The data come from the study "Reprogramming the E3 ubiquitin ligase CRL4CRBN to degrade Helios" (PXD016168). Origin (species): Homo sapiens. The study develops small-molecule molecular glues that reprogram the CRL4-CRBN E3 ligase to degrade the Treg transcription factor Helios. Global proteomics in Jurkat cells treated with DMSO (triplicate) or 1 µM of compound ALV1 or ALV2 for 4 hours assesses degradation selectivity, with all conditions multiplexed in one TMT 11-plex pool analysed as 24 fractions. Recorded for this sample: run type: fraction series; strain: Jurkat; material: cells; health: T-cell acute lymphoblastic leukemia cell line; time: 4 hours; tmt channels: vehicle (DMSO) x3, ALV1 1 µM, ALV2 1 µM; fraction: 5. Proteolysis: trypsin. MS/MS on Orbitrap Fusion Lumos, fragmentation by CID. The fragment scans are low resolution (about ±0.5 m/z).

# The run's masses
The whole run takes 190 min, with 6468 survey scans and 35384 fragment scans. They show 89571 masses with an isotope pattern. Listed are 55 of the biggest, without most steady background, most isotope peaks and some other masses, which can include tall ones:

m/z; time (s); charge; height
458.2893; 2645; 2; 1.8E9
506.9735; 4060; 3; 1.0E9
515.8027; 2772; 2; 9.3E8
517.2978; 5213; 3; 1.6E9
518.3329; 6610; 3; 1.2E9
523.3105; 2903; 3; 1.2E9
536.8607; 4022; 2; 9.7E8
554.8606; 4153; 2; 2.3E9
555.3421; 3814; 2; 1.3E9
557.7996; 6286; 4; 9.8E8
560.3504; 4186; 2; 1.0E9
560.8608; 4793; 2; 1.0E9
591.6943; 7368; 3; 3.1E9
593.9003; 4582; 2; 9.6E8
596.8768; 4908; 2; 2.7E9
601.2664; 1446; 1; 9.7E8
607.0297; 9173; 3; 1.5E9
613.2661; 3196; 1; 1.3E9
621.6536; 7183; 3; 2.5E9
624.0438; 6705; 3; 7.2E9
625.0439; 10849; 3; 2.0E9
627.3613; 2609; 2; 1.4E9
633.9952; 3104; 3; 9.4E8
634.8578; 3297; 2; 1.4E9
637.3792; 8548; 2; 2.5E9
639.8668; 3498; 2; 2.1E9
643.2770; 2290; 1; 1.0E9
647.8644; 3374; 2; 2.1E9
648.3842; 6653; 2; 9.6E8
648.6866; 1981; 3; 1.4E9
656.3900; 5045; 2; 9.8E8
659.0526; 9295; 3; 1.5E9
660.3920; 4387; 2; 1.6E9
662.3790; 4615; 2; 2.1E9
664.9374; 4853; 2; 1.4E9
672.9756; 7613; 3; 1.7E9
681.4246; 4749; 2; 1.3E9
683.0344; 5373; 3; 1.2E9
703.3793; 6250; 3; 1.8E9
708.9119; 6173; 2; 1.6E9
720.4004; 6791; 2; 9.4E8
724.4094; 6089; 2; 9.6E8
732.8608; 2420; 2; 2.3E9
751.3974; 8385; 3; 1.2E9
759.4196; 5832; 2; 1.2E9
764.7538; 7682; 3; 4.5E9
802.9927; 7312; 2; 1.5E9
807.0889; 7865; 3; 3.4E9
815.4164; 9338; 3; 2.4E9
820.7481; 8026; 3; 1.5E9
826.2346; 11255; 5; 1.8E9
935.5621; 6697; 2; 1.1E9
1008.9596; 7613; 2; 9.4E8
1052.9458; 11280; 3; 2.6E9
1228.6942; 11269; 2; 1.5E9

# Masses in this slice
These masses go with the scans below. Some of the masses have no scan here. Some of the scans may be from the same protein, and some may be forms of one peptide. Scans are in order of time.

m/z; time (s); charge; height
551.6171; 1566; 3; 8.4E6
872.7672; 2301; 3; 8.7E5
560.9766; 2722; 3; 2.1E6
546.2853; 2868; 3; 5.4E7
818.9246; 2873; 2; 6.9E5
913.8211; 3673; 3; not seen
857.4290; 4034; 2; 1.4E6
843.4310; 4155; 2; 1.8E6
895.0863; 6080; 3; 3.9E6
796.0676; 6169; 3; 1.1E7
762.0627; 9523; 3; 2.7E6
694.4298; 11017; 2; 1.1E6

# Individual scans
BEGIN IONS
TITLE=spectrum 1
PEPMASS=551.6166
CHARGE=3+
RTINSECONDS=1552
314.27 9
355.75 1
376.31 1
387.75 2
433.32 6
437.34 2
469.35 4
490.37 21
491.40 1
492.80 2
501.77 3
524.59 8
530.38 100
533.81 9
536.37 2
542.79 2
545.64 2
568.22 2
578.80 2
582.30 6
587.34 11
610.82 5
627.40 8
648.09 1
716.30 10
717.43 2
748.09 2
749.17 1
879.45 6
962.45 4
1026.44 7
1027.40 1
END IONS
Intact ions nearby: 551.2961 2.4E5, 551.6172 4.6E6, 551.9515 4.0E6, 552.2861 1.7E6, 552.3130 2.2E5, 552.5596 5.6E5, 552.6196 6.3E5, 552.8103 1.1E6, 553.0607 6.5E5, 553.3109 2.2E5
Interpretation: [+229.1629]-ELDEYM[+15.9949]HGGK[+229.1629]
Match confidence: almost certain
Competing matches: none
Protein: Phosphorylated adapter RNA export protein (PHAX, Q9H814)
Peak annotations:
490.37	y3
587.34	b3
716.30	b4
533.81	y7++
314.27	y4++
627.40	y4
1026.44	b6
879.45	b5
433.32	y2
610.82	b8++
469.35	y6++
717.43	b4 iso1
1027.40	b6 iso1
376.31	y1
491.40	y3 iso1

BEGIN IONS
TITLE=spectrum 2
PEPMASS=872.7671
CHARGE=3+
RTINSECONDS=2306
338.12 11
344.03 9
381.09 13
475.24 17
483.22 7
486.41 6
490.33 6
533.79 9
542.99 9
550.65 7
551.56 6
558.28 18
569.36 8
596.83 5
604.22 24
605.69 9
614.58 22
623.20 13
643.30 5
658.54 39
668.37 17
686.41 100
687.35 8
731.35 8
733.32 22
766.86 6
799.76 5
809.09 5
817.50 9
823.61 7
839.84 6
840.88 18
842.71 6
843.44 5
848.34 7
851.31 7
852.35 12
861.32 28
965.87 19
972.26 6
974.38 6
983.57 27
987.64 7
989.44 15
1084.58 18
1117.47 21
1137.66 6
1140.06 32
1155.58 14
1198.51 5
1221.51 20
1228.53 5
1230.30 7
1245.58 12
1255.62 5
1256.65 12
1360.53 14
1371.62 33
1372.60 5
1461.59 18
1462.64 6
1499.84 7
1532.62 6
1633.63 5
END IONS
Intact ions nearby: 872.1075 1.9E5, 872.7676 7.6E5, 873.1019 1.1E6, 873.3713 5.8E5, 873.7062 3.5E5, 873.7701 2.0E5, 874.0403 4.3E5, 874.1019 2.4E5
Interpretation: [+229.1629]-NLTQPSLTATDQQQQEEHYR
Match confidence: almost certain
Competing matches: none
Protein: Regulation of nuclear pre-mRNA domain-containing protein 2 (RPRD2, Q5VT52)
Peak annotations:
686.41	b4 or b11++
1371.62	b11
1140.06	b18++
861.32	y6
983.57	b7
604.22	y4
733.32	y5
1117.47	y8
1221.51	b19++
965.87	y16++
1461.59	y11
558.28	b3
1084.58	b8
475.24	y3
668.37	b4-H2O
989.44	y7
1155.58	b9
1360.53	y10
623.20	y9++
1256.65	b10
1245.58	y9
852.35	b6-H2O
338.12	y2
817.50	y13++
542.99	b8++
731.35	y11++
1499.84	b12
1462.64	y11 iso1
1532.62	y12
766.86	y12++
1372.60	b11 iso1
1228.53	y9-NH3
1633.63	y13

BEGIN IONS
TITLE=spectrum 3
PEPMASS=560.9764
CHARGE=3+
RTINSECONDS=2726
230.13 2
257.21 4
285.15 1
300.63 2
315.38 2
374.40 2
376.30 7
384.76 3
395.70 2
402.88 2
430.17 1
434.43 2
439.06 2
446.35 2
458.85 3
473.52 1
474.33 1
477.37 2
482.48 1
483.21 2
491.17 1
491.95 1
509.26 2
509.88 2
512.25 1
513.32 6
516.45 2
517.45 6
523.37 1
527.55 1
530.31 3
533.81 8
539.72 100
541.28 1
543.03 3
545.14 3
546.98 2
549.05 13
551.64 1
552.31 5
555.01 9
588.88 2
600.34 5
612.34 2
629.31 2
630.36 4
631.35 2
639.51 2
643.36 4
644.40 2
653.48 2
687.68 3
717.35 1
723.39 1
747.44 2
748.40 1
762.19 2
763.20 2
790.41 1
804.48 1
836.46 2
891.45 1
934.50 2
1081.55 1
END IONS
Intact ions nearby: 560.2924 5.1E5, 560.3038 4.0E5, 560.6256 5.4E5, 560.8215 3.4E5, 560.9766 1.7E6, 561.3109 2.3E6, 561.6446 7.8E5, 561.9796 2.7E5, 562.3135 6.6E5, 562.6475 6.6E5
Interpretation: [+229.1629]-NSVLM[+15.9949]SGFSHK[+229.1629]
Match confidence: almost certain
Competing matches: none
Protein: AMP deaminase 2 (AMPD2, Q01433)
Peak annotations:
555.01	precursor-H2O+++
376.30	y1
600.34	y3
643.36	b4
257.21	y2++
458.85	b7-H2O++
530.31	b3
934.50	b7
300.63	y3++
374.40	y4++
395.70	b5++
644.40	b4 iso1

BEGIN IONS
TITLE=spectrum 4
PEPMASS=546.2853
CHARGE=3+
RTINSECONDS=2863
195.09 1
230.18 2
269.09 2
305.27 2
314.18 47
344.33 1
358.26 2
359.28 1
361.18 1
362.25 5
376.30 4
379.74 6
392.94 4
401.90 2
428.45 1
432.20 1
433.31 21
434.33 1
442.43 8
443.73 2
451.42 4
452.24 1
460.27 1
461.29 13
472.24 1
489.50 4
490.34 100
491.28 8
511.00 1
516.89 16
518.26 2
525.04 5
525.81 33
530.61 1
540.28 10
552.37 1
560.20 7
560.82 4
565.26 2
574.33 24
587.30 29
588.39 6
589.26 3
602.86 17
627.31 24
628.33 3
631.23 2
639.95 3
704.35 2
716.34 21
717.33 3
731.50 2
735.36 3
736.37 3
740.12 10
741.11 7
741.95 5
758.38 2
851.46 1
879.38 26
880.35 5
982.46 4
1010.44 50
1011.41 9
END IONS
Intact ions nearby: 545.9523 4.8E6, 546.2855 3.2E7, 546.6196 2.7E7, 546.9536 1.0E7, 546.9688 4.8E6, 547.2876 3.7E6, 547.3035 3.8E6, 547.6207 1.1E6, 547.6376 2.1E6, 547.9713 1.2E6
Against scan 1, this peptide measures about 15.99 Da lighter. The peaks in common include scan 1's b3, b4, b5, y1, y2, y3, y4 and y4++. Shifted by that mass, divided by the ion's charge: that scan's b6 to 1010.44, b8++ to 602.86, y6++ to 461.29, y7++ to 525.81.
Interpretation: [+229.1629]-ELDEYMHGGK[+229.1629]
Match confidence: almost certain
Competing matches: none
Protein: Phosphorylated adapter RNA export protein (PHAX, Q9H814)
Peak annotations:
490.34	y3
1010.44	b6
314.18	y4++
525.81	y7++
587.30	b3
879.38	b5
574.33	b7++ or y8-H2O++
627.31	y4
716.34	b4
433.31	y2
602.86	b8++
516.89	y7-H2O++
461.29	y6++
540.28	precursor-H2O+++
1011.41	b6 iso1
491.28	y3 iso1
379.74	y5++
588.39	b3 iso1
880.35	b5 iso1
376.30	y1
717.33	b4 iso1
639.95	y9++
628.33	y4 iso1
758.38	y5
358.26	y1-H2O
434.33	y2 iso1

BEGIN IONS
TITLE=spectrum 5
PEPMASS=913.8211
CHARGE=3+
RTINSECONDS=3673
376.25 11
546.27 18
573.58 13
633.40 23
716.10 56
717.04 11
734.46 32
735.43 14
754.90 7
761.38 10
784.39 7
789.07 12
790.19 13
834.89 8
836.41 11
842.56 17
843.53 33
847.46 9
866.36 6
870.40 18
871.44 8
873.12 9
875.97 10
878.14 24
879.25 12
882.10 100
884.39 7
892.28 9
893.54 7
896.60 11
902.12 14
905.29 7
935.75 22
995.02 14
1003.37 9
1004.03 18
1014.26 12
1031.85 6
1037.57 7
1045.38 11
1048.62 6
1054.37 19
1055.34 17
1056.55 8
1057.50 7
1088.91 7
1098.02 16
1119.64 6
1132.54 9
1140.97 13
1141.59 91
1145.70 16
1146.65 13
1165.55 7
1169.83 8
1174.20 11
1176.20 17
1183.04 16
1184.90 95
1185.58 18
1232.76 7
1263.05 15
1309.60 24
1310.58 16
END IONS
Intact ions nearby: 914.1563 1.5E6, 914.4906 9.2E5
Interpretation: NTGVSPASRPSPGTPTSPSNLTSGLK[+229.1629]
Match confidence: almost certain
Competing matches: none
Protein: Regulation of nuclear pre-mRNA domain-containing protein 2 (RPRD2, Q5VT52)
Peak annotations:
1184.90	y22++
1141.59	y21++
716.10	y12++
843.53	y15++
734.46	y5
1309.60	b14
633.40	y4
935.75	y17++
1054.37	b11 or b22++
870.40	b9
546.27	y3
1310.58	b14 iso1
1183.04	b25++
1098.02	b23++
1145.70	y9
1263.05	y24++
735.43	y5 iso1
790.19	y22+++
1146.65	y9 iso1
789.07	b17-H2O++
376.25	y1
761.38	y21+++
875.97	y25+++
1003.37	b21++
847.46	y6
871.44	b9 iso1
1232.76	y10
1037.57	b11-NH3
1048.62	y8

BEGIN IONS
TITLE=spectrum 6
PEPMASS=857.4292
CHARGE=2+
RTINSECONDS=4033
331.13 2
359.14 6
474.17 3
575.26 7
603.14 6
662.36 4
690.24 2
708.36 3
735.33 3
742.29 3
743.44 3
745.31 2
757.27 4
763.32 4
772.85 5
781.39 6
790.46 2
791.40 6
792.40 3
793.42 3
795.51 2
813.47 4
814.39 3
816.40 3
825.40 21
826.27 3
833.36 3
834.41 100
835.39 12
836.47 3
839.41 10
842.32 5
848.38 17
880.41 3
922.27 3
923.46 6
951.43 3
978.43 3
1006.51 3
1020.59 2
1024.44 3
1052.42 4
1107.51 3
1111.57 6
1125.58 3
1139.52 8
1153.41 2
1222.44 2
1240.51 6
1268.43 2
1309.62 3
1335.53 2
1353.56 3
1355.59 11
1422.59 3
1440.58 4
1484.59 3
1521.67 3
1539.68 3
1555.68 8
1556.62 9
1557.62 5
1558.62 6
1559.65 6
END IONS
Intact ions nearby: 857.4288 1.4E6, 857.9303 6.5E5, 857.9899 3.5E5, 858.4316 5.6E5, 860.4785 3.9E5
Interpretation: [+229.1629]-ESESTAGS[+27.9949]FSLSVR
Match confidence: about even
Competing matches: [+229.1629]-ESESTAGSFS[+27.9949]LSVR [less likely]
The peaks do not settle the modification site.
Protein: Tyrosine-protein kinase Lck (LCK, P06239), if the peptide is right
Peak annotations, taking the likeliest candidate:
834.41	b6
848.38	precursor-H2O++
835.39	b6 iso1
1355.59	y13
1139.52	y11
575.26	b3
359.14	b1
1240.51	b10
763.32	b5
662.36	b4
1052.42	y10
1440.58	b12
880.41	y8
1521.67	b13-H2O
978.43	a8
1353.56	b11
816.40	b6-H2O
951.43	y9
735.33	a5
1422.59	b12-H2O
1006.51	b8
708.36	y6
1539.68	b13
474.17	y4
331.13	a1
1335.53	b11-H2O
1153.41	b9
745.31	b5-H2O
1222.44	b10-H2O

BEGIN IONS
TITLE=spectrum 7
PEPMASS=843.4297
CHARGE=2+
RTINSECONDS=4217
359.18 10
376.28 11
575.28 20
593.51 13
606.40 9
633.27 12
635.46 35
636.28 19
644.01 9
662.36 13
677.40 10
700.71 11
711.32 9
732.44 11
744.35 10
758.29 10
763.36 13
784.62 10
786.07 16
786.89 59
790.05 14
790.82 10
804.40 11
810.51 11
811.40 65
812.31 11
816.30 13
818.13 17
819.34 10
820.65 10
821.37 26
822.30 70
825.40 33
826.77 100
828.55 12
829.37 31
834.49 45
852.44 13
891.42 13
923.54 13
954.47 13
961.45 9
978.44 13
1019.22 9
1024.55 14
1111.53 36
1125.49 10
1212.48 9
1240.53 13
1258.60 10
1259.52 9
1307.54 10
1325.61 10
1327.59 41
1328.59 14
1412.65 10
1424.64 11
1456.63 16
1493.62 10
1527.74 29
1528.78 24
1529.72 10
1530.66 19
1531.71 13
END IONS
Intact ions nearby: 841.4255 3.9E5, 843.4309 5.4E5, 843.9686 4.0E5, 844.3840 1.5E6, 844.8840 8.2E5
Interpretation: [+229.1629]-ESESTAGSFSLSVR
Match confidence: almost certain
Competing matches: none
Protein: Tyrosine-protein kinase Lck (LCK, P06239)
Peak annotations:
1327.59	y13
1111.53	y11
575.28	b3
1328.59	y13 iso1
1024.55	y10
662.36	b4
1240.53	y12
816.30	b6-H2O
923.54	y9
852.44	y8
763.36	b5
978.44	b8
891.42	b7
1412.65	b12
359.18	b1
1307.54	b11-H2O
1325.61	b11
1493.62	b13-H2O
1125.49	b9
1212.48	b10

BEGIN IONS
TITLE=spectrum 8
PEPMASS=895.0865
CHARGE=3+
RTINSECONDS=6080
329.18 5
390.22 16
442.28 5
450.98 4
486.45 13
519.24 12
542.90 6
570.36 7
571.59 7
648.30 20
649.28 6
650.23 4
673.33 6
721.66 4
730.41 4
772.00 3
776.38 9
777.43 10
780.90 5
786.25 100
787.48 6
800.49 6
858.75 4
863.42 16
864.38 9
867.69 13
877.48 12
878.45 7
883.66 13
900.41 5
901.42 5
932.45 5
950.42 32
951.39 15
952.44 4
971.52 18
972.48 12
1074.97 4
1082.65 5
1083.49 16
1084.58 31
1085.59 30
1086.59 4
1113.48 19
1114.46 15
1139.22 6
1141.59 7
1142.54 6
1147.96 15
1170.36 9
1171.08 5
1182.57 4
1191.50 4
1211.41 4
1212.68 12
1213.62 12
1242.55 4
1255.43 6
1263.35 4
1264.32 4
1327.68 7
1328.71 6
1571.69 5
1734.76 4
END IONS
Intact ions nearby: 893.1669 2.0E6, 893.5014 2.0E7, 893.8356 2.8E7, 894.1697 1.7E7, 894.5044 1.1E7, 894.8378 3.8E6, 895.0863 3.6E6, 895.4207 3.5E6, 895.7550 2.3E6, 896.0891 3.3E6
Interpretation: [+229.1629]-WEQINALGADNEYSSQEESQR
Match confidence: almost certain
Competing matches: none
Protein: Protein unc-13 homolog B (UNC13B, O14795)
Peak annotations:
786.25	b12++
950.42	y8
1084.58	b7
648.30	y5
1113.48	y9
971.52	b6
1083.49	b17++
863.42	y7
390.22	y3
951.39	y8 iso1
1147.96	b18++
1114.46	y9 iso1
867.69	b13++
486.45	b6++
519.24	y4
1212.68	b9
972.48	b6 iso1
864.38	y7 iso1
776.38	y6
1141.59	b8
1327.68	b10
800.49	y14++
1328.71	b10 iso1
673.33	b3
649.28	y5 iso1
1142.54	b8 iso1
932.45	y8-H2O
900.41	b5
1242.55	y10
772.00	y13++

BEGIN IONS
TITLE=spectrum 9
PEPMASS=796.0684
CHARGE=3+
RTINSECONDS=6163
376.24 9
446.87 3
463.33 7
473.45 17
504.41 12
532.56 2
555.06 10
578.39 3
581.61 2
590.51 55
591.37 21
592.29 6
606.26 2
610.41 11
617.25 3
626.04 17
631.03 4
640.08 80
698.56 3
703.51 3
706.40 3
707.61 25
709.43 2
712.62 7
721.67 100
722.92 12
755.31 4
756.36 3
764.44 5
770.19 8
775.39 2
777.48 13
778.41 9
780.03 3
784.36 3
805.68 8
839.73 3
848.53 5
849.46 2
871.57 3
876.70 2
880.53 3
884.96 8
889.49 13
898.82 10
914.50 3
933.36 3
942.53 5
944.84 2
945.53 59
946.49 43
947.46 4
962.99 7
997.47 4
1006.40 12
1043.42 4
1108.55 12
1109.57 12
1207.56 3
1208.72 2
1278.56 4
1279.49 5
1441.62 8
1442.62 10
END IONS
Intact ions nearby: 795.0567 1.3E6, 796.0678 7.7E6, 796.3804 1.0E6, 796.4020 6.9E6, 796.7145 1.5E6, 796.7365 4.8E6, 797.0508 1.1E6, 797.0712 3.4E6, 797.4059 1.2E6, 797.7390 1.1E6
Interpretation: [+229.1629]-YFSGAHDGDVYPAWSQK[+229.1629]
Match confidence: almost certain
Competing matches: none
Protein: Zinc finger and BTB domain-containing protein 7A (ZBTB7A, O95365)
Peak annotations:
721.67	b11++
640.08	b10++
945.53	y6
590.51	b9++
946.49	y6 iso1
591.37	y3
473.45	y6++
889.49	b14-H2O++
777.48	y4
504.41	y2 or b7++
1006.40	b16++
1108.55	y7
898.82	b14++
555.06	y7++
376.24	y1
770.19	b12++
1441.62	b11
592.29	y3 iso1
848.53	y5
1278.56	b10
755.31	b5
446.87	b6++
880.53	y14++
1207.56	y8
1208.72	y8 iso1
849.46	y5 iso1

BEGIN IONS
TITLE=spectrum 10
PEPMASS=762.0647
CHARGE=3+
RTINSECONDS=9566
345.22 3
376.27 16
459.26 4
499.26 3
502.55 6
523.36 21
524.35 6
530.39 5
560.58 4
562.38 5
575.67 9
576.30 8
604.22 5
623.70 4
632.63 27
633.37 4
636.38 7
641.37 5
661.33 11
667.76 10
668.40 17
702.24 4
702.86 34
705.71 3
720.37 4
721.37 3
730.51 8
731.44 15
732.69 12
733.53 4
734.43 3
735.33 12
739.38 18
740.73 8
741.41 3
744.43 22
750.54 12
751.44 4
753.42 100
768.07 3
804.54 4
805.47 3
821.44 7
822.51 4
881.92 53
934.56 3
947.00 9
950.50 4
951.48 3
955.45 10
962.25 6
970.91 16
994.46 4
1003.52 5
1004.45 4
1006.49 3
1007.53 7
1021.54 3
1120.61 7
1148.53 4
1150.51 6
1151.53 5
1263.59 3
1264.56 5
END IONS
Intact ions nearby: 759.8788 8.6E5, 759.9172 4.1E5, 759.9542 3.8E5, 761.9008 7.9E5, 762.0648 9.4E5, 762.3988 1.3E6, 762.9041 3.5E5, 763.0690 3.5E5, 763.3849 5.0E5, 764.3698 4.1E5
Interpretation: [+229.1629]-QGSMSPDAFLAEANLM[+15.9949]K[+229.1629]
Match confidence: almost certain
Competing matches: none
Protein: Tyrosine-protein kinase Lck (LCK, P06239)
Peak annotations:
881.92	b15++
632.63	b10++ or y9-H2O++
523.36	y2
376.27	y1
750.54	y4
667.76	b11++ or y10-H2O++
575.67	b9++
821.44	y5
636.38	y3
524.35	y2 iso1
1150.51	b9
641.37	y9++
1151.53	b9 iso1
751.44	y4 iso1
720.37	b5
822.51	y5 iso1
633.37	b4
950.50	y6
768.07	b13++
1263.59	b10
1021.54	y7

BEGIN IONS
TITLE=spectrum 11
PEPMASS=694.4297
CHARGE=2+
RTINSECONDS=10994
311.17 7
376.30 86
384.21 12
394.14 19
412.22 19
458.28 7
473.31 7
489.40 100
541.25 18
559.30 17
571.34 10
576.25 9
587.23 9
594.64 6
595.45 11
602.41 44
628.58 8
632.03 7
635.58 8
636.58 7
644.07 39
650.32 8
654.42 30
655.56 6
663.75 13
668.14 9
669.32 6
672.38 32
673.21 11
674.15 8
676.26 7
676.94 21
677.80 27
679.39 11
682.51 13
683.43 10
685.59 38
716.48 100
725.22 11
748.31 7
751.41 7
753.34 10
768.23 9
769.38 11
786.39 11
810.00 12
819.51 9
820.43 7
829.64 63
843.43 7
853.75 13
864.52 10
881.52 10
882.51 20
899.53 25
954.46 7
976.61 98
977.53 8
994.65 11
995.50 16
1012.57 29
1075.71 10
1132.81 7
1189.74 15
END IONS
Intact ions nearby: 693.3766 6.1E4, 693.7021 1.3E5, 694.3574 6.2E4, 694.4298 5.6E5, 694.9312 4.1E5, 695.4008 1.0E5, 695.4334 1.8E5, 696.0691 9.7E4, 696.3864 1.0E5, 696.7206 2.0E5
Interpretation: TPGGVFLNLLK[+229.1629]
Match confidence: almost certain
Competing matches: none
Protein: Phosphorylated adapter RNA export protein (PHAX, Q9H814)
Peak annotations:
716.48	y4
489.40	y2
976.61	y6
376.30	y1
829.64	y5
602.41	y3
644.07	y10++
685.59	precursor-H2O++
672.38	b7
654.42	b7-H2O
1012.57	b10
899.53	b9
882.51	b9-NH3
394.14	b5-H2O
412.22	b5
541.25	b6-H2O
559.30	b6
995.50	b10-NH3
1189.74	y9
384.21	a5
786.39	b8
769.38	b8-NH3
595.45	y9++
994.65	b10-H2O
673.21	b7 iso1
881.52	b9-H2O
1075.71	y7
977.53	y6 iso1
1132.81	y8
655.56	b7-H2O iso1

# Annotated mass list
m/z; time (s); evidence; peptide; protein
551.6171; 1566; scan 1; [+229.1629]-ELDEYM[+15.9949]HGGK[+229.1629]; PHAX
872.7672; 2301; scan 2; [+229.1629]-NLTQPSLTATDQQQQEEHYR; RPRD2
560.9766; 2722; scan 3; [+229.1629]-NSVLM[+15.9949]SGFSHK[+229.1629]; AMPD2
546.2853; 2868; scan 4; [+229.1629]-ELDEYMHGGK[+229.1629]; PHAX
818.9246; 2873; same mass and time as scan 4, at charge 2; [+229.1629]-ELDEYMHGGK[+229.1629]; PHAX
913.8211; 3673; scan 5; NTGVSPASRPSPGTPTSPSNLTSGLK[+229.1629]; RPRD2
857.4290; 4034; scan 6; [+229.1629]-ESESTAGS[+27.9949]FSLSVR (uncertain); LCK, if the peptide is right
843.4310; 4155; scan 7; [+229.1629]-ESESTAGSFSLSVR; LCK
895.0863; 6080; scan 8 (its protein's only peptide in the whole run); [+229.1629]-WEQINALGADNEYSSQEESQR; UNC13B (rests on one peptide)
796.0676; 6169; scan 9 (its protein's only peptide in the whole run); [+229.1629]-YFSGAHDGDVYPAWSQK[+229.1629]; ZBTB7A (rests on one peptide)
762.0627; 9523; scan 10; [+229.1629]-QGSMSPDAFLAEANLM[+15.9949]K[+229.1629]; LCK
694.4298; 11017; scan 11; TPGGVFLNLLK[+229.1629]; PHAX

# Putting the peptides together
- Scans 1, 4 and 11: 2 peptides of Phosphorylated adapter RNA export protein (PHAX, Q9H814). These scans cover residues 174-183 and 284-294 of its 394 residues.
- Scans 2 and 5: 2 peptides of Regulation of nuclear pre-mRNA domain-containing protein 2 (RPRD2, Q5VT52). These scans cover residues 469-494 and 1043-1062 of its 1461 residues.
- Scans 7 and 10: 2 peptides of Tyrosine-protein kinase Lck (LCK, P06239). These scans cover residues 155-168 and 277-293 of its 509 residues. Scan 6 may belong here too.